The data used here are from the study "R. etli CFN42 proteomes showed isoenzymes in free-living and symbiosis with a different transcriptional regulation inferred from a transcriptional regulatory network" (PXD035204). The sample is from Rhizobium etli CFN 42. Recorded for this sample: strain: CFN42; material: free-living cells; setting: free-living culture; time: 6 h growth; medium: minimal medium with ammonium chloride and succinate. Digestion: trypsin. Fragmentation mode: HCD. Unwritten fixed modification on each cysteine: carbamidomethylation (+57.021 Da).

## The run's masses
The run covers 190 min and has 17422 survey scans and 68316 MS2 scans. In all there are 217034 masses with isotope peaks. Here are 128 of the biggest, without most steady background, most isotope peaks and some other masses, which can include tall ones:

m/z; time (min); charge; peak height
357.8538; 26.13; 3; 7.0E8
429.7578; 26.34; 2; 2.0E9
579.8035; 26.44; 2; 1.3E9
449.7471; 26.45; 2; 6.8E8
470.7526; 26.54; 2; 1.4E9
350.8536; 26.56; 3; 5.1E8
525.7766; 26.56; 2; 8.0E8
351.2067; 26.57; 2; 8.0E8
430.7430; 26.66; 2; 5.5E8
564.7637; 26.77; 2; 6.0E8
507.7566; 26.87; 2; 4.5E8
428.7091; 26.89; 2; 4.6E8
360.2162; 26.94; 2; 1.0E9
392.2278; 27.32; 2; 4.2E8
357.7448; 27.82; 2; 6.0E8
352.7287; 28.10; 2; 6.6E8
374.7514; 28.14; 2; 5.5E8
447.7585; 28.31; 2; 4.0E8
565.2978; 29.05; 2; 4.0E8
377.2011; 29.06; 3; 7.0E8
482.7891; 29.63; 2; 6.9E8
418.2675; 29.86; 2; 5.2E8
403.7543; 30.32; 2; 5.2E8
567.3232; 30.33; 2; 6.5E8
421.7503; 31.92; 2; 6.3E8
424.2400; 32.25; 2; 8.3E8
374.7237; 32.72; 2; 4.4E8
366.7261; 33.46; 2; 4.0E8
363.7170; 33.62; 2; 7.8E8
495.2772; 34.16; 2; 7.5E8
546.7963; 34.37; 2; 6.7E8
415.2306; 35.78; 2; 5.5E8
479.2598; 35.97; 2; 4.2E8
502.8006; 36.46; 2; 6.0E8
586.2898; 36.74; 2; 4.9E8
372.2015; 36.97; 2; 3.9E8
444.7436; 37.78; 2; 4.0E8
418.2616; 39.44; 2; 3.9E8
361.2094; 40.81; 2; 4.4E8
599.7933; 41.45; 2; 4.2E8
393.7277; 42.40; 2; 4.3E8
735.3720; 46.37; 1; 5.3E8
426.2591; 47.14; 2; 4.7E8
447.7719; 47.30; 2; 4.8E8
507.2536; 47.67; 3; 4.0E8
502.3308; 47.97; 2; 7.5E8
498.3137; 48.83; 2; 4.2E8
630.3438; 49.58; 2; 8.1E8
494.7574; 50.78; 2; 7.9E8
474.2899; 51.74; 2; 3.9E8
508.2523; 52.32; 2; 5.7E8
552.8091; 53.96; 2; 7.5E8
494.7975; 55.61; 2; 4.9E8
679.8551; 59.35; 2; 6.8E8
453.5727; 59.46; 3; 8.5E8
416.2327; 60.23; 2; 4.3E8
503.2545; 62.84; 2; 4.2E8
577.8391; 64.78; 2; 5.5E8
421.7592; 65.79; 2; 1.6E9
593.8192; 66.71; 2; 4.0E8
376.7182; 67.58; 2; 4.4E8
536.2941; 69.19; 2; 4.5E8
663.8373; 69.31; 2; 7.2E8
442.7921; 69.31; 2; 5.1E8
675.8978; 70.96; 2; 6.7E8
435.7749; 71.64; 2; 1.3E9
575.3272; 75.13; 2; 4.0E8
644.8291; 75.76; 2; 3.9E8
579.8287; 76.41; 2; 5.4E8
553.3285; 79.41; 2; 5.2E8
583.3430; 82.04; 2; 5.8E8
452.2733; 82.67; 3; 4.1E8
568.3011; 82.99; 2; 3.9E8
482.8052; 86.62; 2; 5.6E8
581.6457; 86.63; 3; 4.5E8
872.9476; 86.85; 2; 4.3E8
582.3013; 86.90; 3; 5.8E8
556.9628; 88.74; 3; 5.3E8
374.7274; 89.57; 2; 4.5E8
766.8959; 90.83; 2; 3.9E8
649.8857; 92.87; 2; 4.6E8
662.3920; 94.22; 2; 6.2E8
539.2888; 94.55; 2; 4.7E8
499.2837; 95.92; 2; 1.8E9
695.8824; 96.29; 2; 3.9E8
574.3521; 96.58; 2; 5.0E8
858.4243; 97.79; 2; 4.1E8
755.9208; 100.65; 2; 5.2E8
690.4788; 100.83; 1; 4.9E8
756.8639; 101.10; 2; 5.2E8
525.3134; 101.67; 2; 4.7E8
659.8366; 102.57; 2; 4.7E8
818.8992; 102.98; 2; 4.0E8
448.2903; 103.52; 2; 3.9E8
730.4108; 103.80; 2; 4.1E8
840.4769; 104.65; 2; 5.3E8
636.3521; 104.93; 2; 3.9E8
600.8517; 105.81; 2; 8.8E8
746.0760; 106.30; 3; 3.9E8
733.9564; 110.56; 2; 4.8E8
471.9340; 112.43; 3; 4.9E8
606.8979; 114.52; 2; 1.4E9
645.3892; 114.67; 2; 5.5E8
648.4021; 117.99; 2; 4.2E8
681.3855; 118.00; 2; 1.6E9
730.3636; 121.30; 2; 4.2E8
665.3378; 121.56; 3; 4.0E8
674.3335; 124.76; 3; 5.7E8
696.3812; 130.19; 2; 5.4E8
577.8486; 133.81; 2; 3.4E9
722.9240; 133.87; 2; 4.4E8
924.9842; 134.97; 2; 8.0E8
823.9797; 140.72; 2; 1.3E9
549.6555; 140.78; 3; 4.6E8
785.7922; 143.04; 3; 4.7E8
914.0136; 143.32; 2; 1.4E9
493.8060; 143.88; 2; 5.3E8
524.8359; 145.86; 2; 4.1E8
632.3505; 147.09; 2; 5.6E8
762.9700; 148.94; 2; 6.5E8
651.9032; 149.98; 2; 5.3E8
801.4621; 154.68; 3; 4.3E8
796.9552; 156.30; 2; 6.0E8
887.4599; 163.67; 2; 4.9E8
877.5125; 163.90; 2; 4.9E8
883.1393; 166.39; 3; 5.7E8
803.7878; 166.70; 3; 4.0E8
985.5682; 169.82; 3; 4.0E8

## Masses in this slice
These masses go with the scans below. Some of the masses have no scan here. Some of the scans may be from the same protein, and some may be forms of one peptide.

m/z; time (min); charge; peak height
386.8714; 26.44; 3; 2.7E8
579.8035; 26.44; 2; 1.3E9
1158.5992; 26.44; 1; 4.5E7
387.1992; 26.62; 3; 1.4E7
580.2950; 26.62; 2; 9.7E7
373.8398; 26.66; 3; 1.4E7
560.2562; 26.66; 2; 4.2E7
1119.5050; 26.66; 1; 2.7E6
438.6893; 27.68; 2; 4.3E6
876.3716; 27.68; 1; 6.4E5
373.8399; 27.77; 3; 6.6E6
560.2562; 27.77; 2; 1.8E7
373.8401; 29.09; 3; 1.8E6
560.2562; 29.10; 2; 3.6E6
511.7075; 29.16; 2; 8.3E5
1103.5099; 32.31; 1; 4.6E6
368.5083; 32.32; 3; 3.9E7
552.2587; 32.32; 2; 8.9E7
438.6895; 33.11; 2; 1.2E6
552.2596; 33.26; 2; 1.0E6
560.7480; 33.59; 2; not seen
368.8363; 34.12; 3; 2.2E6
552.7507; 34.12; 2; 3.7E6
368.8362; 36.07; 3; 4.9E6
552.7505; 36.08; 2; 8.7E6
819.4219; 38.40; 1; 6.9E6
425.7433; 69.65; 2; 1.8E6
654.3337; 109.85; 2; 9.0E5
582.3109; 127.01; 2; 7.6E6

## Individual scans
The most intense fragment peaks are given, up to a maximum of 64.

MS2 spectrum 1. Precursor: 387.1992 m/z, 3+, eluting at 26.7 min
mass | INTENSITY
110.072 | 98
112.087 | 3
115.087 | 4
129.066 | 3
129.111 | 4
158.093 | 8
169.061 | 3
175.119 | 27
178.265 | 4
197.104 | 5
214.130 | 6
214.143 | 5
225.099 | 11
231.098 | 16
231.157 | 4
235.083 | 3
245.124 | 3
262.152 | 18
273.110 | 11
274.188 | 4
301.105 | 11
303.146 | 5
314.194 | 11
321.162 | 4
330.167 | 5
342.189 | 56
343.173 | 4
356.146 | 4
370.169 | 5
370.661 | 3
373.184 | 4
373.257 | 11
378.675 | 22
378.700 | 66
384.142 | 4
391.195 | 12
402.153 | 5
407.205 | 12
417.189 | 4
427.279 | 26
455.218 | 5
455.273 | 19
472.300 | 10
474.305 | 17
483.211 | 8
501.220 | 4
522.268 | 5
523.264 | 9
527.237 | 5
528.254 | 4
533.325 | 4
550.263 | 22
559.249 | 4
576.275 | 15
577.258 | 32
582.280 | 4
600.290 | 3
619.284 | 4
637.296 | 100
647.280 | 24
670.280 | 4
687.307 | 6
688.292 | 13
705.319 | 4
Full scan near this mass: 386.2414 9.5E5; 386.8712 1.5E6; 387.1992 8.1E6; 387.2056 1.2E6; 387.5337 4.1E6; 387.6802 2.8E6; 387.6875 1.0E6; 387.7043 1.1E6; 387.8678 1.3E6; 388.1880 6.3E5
Rank 1: RGQIQGQ(deam)ESR [80%]; or RGQIQ(deam)GQESR [15%]
Localization is not certain.
Fragment matches (best match):
175.119,y1 +R
262.152,y2 +S
391.195,y3 +E
577.258,y5 +GQ(deam)
705.319,y6 +Q
214.130,b2 +RG
342.189,b3 +Q
455.273,b4 +I
158.093,y1-NH3
245.124,y2-NH3
373.184,y3-H2O
559.249,y5-H2O
687.307,y6-H2O
688.292,y6-NH3
197.104,b2-NH3
314.194,a3
427.279,a4
112.087,imm. R-NH3

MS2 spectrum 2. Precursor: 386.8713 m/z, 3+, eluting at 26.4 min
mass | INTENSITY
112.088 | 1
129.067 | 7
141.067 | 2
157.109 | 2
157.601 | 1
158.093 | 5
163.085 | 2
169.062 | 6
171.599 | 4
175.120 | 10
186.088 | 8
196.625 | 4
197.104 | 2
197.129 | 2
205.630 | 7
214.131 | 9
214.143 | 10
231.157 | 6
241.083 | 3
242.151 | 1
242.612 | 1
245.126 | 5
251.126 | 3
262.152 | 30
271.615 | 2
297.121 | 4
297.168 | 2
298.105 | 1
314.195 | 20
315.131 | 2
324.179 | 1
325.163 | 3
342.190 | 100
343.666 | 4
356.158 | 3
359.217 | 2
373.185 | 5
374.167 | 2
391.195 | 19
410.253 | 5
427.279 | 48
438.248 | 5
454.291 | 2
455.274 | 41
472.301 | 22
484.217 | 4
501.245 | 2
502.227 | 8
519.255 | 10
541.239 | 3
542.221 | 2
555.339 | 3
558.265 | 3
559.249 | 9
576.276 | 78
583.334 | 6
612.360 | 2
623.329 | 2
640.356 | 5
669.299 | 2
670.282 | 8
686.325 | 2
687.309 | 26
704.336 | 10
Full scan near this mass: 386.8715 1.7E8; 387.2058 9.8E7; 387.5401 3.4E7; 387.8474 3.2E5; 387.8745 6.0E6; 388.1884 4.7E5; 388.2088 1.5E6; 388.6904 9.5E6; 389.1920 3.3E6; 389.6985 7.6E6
Rank 1: RGQIQGQESR [99%]
Fragment matches:
175.120,y1 +R
262.152,y2 +S
391.195,y3 +E
519.255,y4 +Q
576.276,y5 +G
704.336,y6 +Q
214.131,b2 +RG
342.190,b3 +Q
171.599,b3++
455.274,b4 +I
583.334,b5 +Q
640.356,b6 +G
157.109,y1-H2O
158.093,y1-NH3
245.126,y2-NH3
373.185,y3-H2O
374.167,y3-NH3
501.245,y4-H2O
502.227,y4-NH3
251.126,y4-H2O++
558.265,y5-H2O
559.249,y5-NH3
686.325,y6-H2O
687.309,y6-NH3
343.666,y6-H2O++
197.104,b2-NH3
324.179,b3-H2O
325.163,b3-NH3
163.085,b3-NH3++
438.248,b4-NH3
623.329,b6-NH3
314.195,a3
427.279,a4
555.339,a5
612.360,a6
186.088,GQ internal
242.151,QI internal
297.121,GQE-H2O internal
315.131,GQE internal
112.088,imm. R-NH3

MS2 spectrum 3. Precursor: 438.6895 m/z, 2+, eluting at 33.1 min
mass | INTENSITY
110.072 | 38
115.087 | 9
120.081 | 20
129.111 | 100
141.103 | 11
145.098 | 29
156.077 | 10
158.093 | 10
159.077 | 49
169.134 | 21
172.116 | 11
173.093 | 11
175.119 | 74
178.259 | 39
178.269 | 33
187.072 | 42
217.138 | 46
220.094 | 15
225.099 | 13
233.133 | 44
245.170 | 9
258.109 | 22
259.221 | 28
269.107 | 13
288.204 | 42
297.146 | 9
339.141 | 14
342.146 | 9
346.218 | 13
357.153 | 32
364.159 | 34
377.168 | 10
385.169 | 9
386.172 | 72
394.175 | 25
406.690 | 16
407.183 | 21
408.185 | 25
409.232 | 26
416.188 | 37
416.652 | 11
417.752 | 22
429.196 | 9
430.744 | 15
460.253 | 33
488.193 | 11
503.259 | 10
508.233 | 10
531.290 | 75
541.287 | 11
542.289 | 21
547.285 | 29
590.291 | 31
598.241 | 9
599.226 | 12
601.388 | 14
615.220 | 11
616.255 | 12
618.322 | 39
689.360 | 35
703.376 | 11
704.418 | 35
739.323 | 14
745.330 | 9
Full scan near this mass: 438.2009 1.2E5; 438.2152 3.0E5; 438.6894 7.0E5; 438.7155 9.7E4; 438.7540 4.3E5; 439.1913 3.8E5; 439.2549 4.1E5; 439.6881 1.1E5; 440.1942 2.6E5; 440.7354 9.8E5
Rank 1: M(ox)LQMHSN [80%]
Fragment matches:
220.094,y2 +SN
357.153,y3 +H
488.193,y4 +M
616.255,y5 +Q
339.141,y3-H2O
598.241,y5-H2O
599.226,y5-NH3
233.133,a2
406.690,precursor-CH4SO++
110.072,imm. H

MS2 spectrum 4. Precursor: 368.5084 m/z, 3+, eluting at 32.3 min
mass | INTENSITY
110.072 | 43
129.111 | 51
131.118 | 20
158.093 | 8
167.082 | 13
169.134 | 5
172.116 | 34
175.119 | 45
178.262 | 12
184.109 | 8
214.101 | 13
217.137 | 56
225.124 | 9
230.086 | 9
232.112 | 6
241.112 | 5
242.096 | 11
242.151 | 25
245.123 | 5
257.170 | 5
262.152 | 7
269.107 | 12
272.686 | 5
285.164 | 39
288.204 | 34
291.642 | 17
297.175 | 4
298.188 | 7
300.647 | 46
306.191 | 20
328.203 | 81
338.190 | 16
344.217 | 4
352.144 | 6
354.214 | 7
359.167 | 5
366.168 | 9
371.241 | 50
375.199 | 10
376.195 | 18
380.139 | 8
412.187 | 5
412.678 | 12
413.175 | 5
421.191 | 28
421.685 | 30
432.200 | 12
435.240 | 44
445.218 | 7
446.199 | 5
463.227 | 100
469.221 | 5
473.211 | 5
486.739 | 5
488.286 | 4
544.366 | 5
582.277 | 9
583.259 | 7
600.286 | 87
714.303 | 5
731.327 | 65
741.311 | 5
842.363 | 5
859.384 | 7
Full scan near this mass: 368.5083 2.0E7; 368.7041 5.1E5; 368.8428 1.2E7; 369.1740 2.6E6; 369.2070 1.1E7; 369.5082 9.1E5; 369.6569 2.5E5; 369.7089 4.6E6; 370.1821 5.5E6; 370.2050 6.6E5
Rank 1: MLQMHSNSR [99%]
Fragment matches:
175.119,y1 +R
262.152,y2 +S
376.195,y3 +N
463.227,y4 +S
600.286,y5 +H
300.647,y5++
731.327,y6 +M
366.168,y6++
859.384,y7 +Q
486.739,y8++ +L
842.363,b7
421.685,b7++
158.093,y1-NH3
245.123,y2-NH3
359.167,y3-NH3
445.218,y4-H2O
446.199,y4-NH3
582.277,y5-H2O
583.259,y5-NH3
291.642,y5-H2O++
714.303,y6-NH3
421.191,y7-H2O++
412.678,b7-H2O++
413.175,b7-NH3++
217.137,a2
241.112,MH-CO internal
242.151,LQ internal
269.107,MH internal
110.072,imm. H

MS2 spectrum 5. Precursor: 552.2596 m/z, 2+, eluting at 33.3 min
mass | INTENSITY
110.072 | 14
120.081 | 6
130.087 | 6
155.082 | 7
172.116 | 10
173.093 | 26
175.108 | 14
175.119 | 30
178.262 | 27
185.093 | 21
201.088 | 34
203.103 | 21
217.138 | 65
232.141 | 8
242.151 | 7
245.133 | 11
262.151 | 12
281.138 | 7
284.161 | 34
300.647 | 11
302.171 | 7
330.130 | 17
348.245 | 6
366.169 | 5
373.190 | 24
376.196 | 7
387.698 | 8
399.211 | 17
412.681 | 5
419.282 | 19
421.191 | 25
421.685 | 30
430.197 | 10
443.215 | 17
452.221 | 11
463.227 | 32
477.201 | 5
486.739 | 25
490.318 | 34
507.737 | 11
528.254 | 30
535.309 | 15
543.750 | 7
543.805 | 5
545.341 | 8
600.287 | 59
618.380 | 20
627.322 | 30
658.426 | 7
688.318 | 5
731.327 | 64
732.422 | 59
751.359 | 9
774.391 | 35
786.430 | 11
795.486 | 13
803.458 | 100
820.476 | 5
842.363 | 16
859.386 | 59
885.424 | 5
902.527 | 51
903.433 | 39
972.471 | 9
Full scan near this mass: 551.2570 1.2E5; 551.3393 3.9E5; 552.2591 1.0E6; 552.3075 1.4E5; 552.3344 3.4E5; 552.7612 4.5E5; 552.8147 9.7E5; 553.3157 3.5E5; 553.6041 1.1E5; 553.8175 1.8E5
The same neutral mass as scan 4, at another charge. Shared peaks include scan 4's y3, y4, y5, y5++, y6, y6++, y7 and y8++.
Rank 1: MLQMHSNSR [99%]
Fragment matches:
175.119,y1 +R
262.151,y2 +S
376.196,y3 +N
463.227,y4 +S
600.287,y5 +H
300.647,y5++
731.327,y6 +M
366.169,y6++
859.386,y7 +Q
430.197,y7++
972.471,y8 +L
486.739,y8++
245.133,b2 +ML
373.190,b3 +Q
842.363,b7
421.685,b7++
421.191,y7-H2O++
412.681,b7-H2O++
217.138,a2
543.750,precursor-NH3++
110.072,imm. H

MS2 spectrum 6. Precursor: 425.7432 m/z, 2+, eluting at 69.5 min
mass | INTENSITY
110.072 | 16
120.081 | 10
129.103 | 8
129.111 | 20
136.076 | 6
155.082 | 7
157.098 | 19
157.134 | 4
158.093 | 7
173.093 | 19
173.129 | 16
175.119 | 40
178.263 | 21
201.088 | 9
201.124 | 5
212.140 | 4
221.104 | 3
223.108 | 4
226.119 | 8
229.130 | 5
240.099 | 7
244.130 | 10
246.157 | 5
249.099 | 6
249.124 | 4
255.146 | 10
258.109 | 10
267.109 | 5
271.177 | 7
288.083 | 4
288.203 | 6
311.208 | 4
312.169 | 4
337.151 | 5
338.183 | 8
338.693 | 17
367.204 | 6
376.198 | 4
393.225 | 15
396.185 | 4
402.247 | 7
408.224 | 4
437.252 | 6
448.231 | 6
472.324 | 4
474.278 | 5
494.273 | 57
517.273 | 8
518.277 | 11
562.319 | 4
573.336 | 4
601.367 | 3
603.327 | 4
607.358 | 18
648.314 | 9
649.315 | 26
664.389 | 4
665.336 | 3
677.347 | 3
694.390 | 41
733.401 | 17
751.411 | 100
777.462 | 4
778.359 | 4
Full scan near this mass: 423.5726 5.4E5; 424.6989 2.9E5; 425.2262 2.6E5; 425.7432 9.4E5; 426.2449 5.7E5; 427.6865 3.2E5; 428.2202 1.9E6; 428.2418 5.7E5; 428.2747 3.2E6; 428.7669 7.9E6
Rank 1: VGSLTFAR [99%]
Fragment matches:
175.119,y1 +R
246.157,y2 +A
393.225,y3 +F
494.273,y4 +T
607.358,y5 +L
694.390,y6 +S
751.411,y7 +G
157.098,b2 +VG
244.130,b3 +S
158.093,y1-NH3
229.130,y2-NH3
376.198,y3-NH3
338.693,y6-H2O++
733.401,y7-H2O
367.204,y7-H2O++
226.119,b3-H2O
129.103,a2
173.129,SL-CO internal
201.124,SL internal
249.124,TF internal
120.081,imm. F

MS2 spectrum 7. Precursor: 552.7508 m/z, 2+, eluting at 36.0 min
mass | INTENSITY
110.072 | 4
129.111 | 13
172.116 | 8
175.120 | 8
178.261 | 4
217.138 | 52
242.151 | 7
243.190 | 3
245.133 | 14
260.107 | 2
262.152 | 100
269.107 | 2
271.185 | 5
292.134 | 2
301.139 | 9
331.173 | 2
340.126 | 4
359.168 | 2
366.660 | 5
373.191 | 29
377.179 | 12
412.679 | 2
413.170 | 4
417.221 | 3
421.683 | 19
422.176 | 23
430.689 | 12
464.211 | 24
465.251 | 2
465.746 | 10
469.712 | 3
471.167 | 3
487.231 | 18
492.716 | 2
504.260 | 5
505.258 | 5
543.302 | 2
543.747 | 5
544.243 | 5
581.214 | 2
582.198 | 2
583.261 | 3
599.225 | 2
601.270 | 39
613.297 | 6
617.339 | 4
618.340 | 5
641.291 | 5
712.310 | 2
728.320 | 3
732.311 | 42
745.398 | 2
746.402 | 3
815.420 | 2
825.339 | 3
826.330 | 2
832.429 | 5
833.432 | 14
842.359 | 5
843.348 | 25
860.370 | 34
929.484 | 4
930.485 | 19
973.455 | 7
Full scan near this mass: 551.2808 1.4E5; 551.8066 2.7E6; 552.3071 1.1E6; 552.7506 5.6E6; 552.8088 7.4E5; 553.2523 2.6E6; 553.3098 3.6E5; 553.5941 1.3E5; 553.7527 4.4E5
Against scan 5, the neutral mass is about 0.98 Da heavier. Recurring here: scan 5's b2, b3, y1 and y2. Moved by the same mass, divided by the ion's charge: that scan's b7 to 843.348, b7++ to 422.176, y3 to 377.179, y4 to 464.211, y5 to 601.270.
Rank 1: MLQMHSN(deam)SR [99%]
Fragment matches:
175.120,y1 +R
262.152,y2 +S
377.179,y3 +N(deam)
464.211,y4 +S
601.270,y5 +H
301.139,y5++
732.311,y6 +M
366.660,y6++
860.370,y7 +Q
430.689,y7++
973.455,y8 +L
487.231,y8++
245.133,b2 +ML
373.191,b3 +Q
641.291,b5 +MH
728.320,b6 +S
843.348,b7 +N(deam)
422.176,b7++
359.168,y3-H2O
583.261,y5-H2O
292.134,y5-H2O++
842.359,y7-H2O
421.683,y7-H2O++
825.339,b7-H2O
826.330,b7-NH3
413.170,b7-H2O++
217.138,a2
613.297,a5
543.747,precursor-H2O++
544.243,precursor-NH3++
242.151,LQ internal
260.107,QM internal
269.107,MH internal
340.126,HSN(deam) internal
471.167,MHSN(deam) internal
110.072,imm. H

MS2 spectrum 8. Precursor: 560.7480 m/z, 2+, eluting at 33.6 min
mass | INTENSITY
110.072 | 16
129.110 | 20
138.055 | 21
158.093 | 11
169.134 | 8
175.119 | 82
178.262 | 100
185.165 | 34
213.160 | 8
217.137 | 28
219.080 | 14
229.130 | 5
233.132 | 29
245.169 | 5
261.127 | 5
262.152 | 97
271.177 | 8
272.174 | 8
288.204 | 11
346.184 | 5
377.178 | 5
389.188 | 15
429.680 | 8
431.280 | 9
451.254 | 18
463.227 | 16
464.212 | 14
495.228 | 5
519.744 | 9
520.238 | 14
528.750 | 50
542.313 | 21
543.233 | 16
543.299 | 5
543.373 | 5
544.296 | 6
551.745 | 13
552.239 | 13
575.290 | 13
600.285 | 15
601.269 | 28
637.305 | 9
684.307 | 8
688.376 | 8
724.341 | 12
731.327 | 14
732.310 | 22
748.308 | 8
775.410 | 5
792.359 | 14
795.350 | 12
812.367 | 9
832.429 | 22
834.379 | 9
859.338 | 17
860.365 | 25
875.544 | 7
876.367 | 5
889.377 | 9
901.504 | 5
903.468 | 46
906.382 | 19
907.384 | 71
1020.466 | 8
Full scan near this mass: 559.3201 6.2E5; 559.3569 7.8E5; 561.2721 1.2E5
Against scan 7, this peptide measures about 15.99 Da heavier. Recurring here: scan 7's y1, y2, y3, y4, y5, y6 and y7. Shifted by that mass: that scan's b2 to 261.127, b3 to 389.188, b7 to 859.338.
Rank 1: M(ox)LQMHSN(deam)SR [95%]
Fragment matches:
175.119,y1 +R
262.152,y2 +S
377.178,y3 +N(deam)
464.212,y4 +S
601.269,y5 +H
732.310,y6 +M
860.365,y7 +Q
261.127,b2 +M(ox)L
389.188,b3 +Q
859.338,b7
158.093,y1-NH3
795.350,b7-CH4SO
233.132,a2
528.750,precursor-CH4SO++
551.745,precursor-H2O++
552.239,precursor-NH3++
110.072,imm. H

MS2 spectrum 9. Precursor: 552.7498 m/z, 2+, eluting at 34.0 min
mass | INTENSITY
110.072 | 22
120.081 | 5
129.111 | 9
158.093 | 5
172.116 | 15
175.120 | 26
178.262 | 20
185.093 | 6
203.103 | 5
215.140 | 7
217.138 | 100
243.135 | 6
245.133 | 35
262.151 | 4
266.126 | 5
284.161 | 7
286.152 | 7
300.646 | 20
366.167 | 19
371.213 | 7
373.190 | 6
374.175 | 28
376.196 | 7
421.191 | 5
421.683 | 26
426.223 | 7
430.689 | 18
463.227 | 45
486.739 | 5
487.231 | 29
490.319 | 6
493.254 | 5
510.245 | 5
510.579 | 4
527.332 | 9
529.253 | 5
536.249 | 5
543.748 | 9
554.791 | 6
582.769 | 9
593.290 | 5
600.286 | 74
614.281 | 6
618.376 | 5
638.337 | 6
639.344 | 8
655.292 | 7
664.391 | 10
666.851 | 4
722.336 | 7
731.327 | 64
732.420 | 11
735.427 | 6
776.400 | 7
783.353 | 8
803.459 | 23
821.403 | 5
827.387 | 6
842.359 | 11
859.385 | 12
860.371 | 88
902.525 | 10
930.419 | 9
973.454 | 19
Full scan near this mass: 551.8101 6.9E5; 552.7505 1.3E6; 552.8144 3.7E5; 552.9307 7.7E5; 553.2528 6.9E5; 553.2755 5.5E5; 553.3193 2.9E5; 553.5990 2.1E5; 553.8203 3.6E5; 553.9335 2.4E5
The same precursor as scan 7, but 2 min earlier. A modification may sit on another residue here, which would move the fragments between the two sites. Shared peaks include scan 7's b2, y1, y2, y7, y7++, y8 and y8++.
Rank 1: MLQ(deam)MHSNSR [99%]
Fragment matches:
175.120,y1 +R
262.151,y2 +S
376.196,y3 +N
463.227,y4 +S
600.286,y5 +H
300.646,y5++
731.327,y6 +M
366.167,y6++
860.371,y7 +Q(deam)
430.689,y7++
973.454,y8 +L
487.231,y8++
245.133,b2 +ML
374.175,b3 +Q(deam)
158.093,y1-NH3
842.359,y7-H2O
421.683,y7-H2O++
217.138,a2
543.748,precursor-H2O++
215.140,LQ(deam)-CO internal
243.135,LQ(deam) internal
110.072,imm. H

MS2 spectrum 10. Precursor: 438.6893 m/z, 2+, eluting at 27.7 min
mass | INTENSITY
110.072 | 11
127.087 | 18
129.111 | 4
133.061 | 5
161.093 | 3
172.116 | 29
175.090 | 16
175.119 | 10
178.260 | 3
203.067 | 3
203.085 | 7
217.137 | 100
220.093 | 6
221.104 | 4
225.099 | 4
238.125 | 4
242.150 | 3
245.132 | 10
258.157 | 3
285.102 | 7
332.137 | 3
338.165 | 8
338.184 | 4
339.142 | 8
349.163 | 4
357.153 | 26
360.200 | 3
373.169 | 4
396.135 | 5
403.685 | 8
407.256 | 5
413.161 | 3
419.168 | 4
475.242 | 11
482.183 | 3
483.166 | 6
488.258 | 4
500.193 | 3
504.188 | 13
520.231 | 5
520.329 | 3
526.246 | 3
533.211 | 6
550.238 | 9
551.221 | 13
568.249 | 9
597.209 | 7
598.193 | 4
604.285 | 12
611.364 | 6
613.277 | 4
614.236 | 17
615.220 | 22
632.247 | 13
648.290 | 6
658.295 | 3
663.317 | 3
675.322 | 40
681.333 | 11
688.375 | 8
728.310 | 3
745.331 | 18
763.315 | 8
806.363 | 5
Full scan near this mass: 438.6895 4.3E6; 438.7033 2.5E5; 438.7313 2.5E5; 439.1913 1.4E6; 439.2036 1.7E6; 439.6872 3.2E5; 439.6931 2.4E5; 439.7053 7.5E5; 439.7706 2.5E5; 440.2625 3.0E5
Compared with scan 4, the neutral mass is about 227.14 Da lighter. Moved by the same mass, divided by the ion's charge: that scan's y6 to 504.188 (y4 here), y7 to 632.247 (y5 here), y8++ to 373.169 (y6++ here).
Rank 1: MLQM(ox)HSN [99%]
Fragment matches:
133.061,y1 +N
220.093,y2 +S
357.153,y3 +H
504.188,y4 +M(ox)
632.247,y5 +Q
745.331,y6 +L
373.169,y6++
245.132,b2 +ML
520.231,b4 +QM(ox)
203.067,y2-NH3
339.142,y3-H2O
568.249,y5-CH4SO
614.236,y5-H2O
615.220,y5-NH3
681.333,y6-CH4SO
728.310,y6-NH3
217.137,a2
225.099,HS internal
242.150,LQ internal
285.102,M(ox)H internal
413.161,QM(ox)H internal
500.193,QM(ox)HS internal
526.246,LQM(ox)H internal
110.072,imm. H

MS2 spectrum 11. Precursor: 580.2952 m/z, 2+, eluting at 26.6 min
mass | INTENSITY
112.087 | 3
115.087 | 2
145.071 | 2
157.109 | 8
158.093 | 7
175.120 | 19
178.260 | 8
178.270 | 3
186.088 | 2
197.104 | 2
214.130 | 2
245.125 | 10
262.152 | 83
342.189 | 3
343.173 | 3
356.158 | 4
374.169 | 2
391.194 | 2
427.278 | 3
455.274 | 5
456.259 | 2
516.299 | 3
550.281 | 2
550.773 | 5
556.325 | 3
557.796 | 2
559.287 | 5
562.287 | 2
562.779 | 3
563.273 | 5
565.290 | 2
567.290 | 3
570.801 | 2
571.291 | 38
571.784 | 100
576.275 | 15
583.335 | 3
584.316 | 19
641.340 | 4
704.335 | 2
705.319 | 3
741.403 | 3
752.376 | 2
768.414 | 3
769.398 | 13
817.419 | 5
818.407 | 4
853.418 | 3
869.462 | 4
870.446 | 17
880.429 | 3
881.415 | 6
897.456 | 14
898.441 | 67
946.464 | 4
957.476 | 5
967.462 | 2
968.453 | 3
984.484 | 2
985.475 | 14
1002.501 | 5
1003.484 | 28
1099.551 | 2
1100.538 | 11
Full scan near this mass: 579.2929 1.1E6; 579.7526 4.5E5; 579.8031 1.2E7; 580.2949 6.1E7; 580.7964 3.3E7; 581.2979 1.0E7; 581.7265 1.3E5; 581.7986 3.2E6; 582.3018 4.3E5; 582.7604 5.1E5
Rank 1: RGQIQ(deam)GQESR [50%]; or RGQ(deam)IQGQESR [50%]
Localization is not certain.
Fragment matches (best match):
175.120,y1 +R
262.152,y2 +S
391.194,y3 +E
576.275,y5 +GQ
705.319,y6 +Q(deam)
818.407,y7 +I
946.464,y8 +Q
1003.484,y9 +G
214.130,b2 +RG
342.189,b3 +Q
455.274,b4 +I
584.316,b5 +Q(deam)
641.340,b6 +G
769.398,b7 +Q
898.441,b8 +E
985.475,b9 +S
157.109,y1-H2O
158.093,y1-NH3
245.125,y2-NH3
374.169,y3-NH3
197.104,b2-NH3
567.290,b5-NH3
752.376,b7-NH3
880.429,b8-H2O
881.415,b8-NH3
967.462,b9-H2O
968.453,b9-NH3
427.278,a4
556.325,a5
741.403,a7
870.446,a8
957.476,a9
571.291,precursor-H2O++
571.784,precursor-NH3++
186.088,GQ internal
112.087,imm. R-NH3

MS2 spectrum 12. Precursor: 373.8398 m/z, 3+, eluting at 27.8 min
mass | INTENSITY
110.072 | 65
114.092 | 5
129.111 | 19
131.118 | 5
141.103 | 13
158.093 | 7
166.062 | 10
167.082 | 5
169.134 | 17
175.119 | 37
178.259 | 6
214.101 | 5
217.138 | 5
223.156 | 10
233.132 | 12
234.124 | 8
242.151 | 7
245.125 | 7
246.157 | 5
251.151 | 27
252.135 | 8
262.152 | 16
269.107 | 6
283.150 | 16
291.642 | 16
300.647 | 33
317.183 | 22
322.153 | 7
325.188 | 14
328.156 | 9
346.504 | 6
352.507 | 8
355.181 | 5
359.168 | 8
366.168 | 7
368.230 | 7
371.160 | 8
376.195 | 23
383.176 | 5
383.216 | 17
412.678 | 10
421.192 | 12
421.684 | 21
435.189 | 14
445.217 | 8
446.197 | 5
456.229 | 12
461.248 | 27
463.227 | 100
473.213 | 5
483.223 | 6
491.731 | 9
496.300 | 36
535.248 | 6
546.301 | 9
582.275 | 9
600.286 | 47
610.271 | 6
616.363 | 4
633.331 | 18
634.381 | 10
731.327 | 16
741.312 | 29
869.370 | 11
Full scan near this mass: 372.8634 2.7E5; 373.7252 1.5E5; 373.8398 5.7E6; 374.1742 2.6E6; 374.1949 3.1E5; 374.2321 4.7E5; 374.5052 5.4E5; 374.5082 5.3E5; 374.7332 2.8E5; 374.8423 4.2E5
Against scan 8, this peptide measures about 0.98 Da lighter. The peaks in common include that scan's y1 and y2. Moved by the same mass: that scan's y3 to 376.195, y4 to 463.227, y5 to 600.286, y6 to 731.327.
Rank 1: M(ox)LQMHSNSR [98%]
Fragment matches:
175.119,y1 +R
262.152,y2 +S
376.195,y3 +N
463.227,y4 +S
600.286,y5 +H
300.647,y5++
731.327,y6 +M
366.168,y6++
158.093,y1-NH3
245.125,y2-NH3
359.168,y3-NH3
445.217,y4-H2O
446.197,y4-NH3
582.275,y5-H2O
291.642,y5-H2O++
421.192,y7-H2O++
421.684,y7-NH3++
325.188,b3-CH4SO
456.229,b4-CH4SO
233.132,a2
352.507,precursor-CH4SO+++
242.151,LQ internal
269.107,MH internal
110.072,imm. H

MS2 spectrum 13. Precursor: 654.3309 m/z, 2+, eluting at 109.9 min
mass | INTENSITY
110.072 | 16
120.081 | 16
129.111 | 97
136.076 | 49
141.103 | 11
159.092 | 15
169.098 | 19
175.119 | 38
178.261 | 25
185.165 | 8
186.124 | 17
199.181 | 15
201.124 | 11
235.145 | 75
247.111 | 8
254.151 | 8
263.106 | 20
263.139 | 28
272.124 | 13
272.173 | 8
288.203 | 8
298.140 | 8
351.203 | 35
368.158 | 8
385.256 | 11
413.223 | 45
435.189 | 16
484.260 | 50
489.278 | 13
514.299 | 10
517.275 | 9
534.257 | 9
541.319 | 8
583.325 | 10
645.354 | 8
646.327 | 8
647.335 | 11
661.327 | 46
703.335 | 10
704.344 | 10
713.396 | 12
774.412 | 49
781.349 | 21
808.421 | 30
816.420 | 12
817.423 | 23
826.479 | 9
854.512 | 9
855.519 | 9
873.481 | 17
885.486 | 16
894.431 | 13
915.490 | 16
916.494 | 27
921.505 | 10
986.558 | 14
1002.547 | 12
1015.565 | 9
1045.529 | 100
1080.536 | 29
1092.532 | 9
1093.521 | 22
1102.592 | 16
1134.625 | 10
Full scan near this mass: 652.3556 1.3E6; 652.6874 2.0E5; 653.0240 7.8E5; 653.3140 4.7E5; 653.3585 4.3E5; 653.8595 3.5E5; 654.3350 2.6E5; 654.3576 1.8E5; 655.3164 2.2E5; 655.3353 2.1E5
Rank 1: YVGDVIGDLNSR [99%]
Fragment matches:
175.119,y1 +R
489.278,y4 +LNS
661.327,y6 +GD
774.412,y7 +I
873.481,y8 +V
1045.529,y10 +GD
263.139,b2 +YV
435.189,b4 +GD
534.257,b5 +V
647.335,b6 +I
235.145,a2
272.124,VGD internal
136.076,imm. Y

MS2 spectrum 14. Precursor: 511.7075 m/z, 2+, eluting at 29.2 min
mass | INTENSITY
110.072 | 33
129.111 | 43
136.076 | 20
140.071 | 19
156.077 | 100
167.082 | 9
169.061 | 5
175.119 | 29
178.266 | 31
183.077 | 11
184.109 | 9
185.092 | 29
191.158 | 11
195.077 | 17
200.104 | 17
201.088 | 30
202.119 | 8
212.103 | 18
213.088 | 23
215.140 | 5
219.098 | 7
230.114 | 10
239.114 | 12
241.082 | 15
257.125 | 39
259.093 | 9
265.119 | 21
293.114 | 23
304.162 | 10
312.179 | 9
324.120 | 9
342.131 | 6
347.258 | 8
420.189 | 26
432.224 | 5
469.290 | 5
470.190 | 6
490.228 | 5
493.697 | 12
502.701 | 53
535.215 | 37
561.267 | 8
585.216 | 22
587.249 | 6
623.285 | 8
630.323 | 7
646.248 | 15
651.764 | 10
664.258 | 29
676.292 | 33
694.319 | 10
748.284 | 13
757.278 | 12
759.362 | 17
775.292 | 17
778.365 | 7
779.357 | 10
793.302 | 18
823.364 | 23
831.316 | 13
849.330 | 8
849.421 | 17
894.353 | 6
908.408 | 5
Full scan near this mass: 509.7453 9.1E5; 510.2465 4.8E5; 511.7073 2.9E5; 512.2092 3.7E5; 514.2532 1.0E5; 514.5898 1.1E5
Rank 1: QTEEDYTH [99%]
Fragment matches:
156.077,y1 +H
257.125,y2 +T
420.189,y3 +Y
535.215,y4 +D
664.258,y5 +E
793.302,y6 +E
894.353,y7 +T
230.114,b2 +QT
239.114,y2-H2O
646.248,y5-H2O
775.292,y6-H2O
212.103,b2-H2O
213.088,b2-NH3
342.131,b3-NH3
470.190,b4-H2O
585.216,b5-H2O
748.284,b6-H2O
849.330,b7-H2O
202.119,a2
502.701,precursor-H2O++
241.082,EE-H2O internal
259.093,EE internal
265.119,YT internal
110.072,imm. H
136.076,imm. Y

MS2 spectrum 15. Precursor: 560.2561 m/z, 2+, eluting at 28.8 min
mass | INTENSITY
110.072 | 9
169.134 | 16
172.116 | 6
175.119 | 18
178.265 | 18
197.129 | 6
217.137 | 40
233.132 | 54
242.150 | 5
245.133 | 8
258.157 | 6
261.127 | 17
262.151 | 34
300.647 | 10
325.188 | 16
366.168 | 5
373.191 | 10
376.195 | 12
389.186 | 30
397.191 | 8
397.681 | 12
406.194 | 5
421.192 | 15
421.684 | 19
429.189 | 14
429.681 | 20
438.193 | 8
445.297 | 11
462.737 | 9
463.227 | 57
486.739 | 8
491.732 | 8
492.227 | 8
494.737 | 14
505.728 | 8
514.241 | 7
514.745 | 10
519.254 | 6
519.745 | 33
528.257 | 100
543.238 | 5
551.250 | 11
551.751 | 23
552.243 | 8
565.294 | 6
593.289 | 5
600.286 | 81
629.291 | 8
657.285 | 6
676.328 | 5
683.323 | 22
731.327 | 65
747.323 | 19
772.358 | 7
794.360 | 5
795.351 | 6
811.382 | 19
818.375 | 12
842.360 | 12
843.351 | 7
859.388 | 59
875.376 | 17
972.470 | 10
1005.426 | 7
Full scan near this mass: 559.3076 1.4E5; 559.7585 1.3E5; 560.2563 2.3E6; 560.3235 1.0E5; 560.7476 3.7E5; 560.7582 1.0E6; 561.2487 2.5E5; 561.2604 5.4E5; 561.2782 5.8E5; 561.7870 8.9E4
Same neutral mass as scan 12, in a different charge state. The peaks in common include scan 12's y1, y2, y3, y4, y5, y5++, y6 and y6++.
Rank 1: M(ox)LQMHSNSR [99%]
Fragment matches:
175.119,y1 +R
262.151,y2 +S
376.195,y3 +N
463.227,y4 +S
600.286,y5 +H
300.647,y5++
731.327,y6 +M
366.168,y6++
859.388,y7 +Q
972.470,y8 +L
486.739,y8++
261.127,b2 +M(ox)L
389.186,b3 +Q
657.285,b5 +MH
429.681,b7++ +SN
842.360,y7-NH3
421.192,y7-H2O++
421.684,y7-NH3++
197.129,b2-CH4SO
325.188,b3-CH4SO
593.289,b5-CH4SO
794.360,b7-CH4SO
233.132,a2
629.291,a5
528.257,precursor-CH4SO++
551.250,precursor-H2O++
242.150,LQ internal
373.191,LQM internal
110.072,imm. H

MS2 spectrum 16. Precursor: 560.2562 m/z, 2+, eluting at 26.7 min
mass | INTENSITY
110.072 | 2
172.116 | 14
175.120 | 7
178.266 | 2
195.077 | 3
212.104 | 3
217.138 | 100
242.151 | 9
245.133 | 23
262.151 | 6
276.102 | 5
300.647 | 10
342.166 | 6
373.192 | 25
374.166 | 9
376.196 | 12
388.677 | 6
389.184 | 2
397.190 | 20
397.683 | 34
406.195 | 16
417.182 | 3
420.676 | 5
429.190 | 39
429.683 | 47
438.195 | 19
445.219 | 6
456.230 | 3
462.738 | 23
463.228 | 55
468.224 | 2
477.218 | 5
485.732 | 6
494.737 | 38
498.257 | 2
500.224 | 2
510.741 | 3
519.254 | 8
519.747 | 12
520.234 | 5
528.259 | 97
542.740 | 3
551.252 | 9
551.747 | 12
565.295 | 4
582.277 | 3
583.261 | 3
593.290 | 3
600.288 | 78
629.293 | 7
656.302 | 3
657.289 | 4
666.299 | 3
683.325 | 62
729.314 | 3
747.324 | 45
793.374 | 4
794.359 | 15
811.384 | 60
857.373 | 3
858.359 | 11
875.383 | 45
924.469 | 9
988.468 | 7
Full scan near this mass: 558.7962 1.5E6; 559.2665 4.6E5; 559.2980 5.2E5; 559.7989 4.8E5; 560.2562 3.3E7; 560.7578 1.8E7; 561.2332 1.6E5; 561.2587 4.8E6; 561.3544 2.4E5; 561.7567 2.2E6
The same precursor as scan 15, but 2 min earlier. A modification may sit on another residue here, which would move the fragments between the two sites. Shared peaks include that scan's b5, b7++, y1, y2, y3, y4, y5 and y5++.
Rank 1: MLQM(ox)HSNSR [99%]
Fragment matches:
175.120,y1 +R
262.151,y2 +S
376.196,y3 +N
463.228,y4 +S
600.288,y5 +H
300.647,y5++
747.324,y6 +M(ox)
374.166,y6++
875.383,y7 +Q
438.195,y7++
988.468,y8 +L
494.737,y8++
245.133,b2 +ML
373.192,b3 +Q
520.234,b4 +M(ox)
657.289,b5 +H
858.359,b7 +SN
429.683,b7++
445.219,y4-H2O
582.277,y5-H2O
583.261,y5-NH3
683.325,y6-CH4SO
729.314,y6-H2O
342.166,y6-CH4SO++
811.384,y7-CH4SO
857.373,y7-H2O
406.195,y7-CH4SO++
429.190,y7-H2O++
924.469,y8-CH4SO
462.738,y8-CH4SO++
485.732,y8-H2O++
456.230,b4-CH4SO
593.290,b5-CH4SO
420.676,b7-H2O++
217.138,a2
629.293,a5
528.259,precursor-CH4SO++
551.252,precursor-H2O++
551.747,precursor-NH3++
242.151,LQ internal
276.102,QM(ox) internal
389.184,LQM(ox) internal
110.072,imm. H

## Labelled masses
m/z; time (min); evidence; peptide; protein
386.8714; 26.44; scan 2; RGQIQGQESR; fusA
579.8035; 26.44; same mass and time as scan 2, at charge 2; RGQIQGQESR; fusA
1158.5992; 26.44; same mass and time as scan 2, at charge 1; RGQIQGQESR; fusA
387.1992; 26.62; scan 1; RGQIQGQ(deam)ESR (site uncertain); fusA
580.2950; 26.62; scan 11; RGQIQ(deam)GQESR (site uncertain); fusA
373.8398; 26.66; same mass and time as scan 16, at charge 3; MLQM(ox)HSNSR; fusA
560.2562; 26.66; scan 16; MLQM(ox)HSNSR; fusA
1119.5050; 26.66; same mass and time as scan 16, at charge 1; MLQM(ox)HSNSR; fusA
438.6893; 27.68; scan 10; MLQM(ox)HSN; fusA
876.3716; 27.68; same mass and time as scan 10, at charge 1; MLQM(ox)HSN; fusA
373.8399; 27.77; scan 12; M(ox)LQMHSNSR; fusA
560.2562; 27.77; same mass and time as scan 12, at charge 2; M(ox)LQMHSNSR; fusA
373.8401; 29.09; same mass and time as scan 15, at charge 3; M(ox)LQMHSNSR; fusA
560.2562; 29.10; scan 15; M(ox)LQMHSNSR; fusA
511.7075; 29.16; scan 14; QTEEDYTH; fusA
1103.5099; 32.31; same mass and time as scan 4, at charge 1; MLQMHSNSR; fusA
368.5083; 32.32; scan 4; MLQMHSNSR; fusA
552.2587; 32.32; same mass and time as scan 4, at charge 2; MLQMHSNSR; fusA
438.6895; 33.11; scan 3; M(ox)LQMHSN (uncertain); fusA, if the peptide is right
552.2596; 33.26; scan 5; MLQMHSNSR; fusA
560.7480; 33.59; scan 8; M(ox)LQMHSN(deam)SR; fusA
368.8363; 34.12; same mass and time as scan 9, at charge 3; MLQ(deam)MHSNSR; fusA
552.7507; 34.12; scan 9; MLQ(deam)MHSNSR; fusA
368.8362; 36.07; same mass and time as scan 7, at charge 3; MLQMHSN(deam)SR; fusA
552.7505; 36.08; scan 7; MLQMHSN(deam)SR; fusA
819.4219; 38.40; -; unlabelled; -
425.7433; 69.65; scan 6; VGSLTFAR; fusA
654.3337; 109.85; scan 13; YVGDVIGDLNSR; fusA
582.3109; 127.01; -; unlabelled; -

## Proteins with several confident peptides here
- Scans 1, 2, 4, 5, 6, 7, 8, 9, 10, 11, 12, 13, 14, 15 and 16: 6 peptides of Elongation factor G (fusA, Q2K9L9). These scans cover residues 327-334, 360-368, 494-501 and 620-641 of its 699 residues. Scan 3 may belong here too.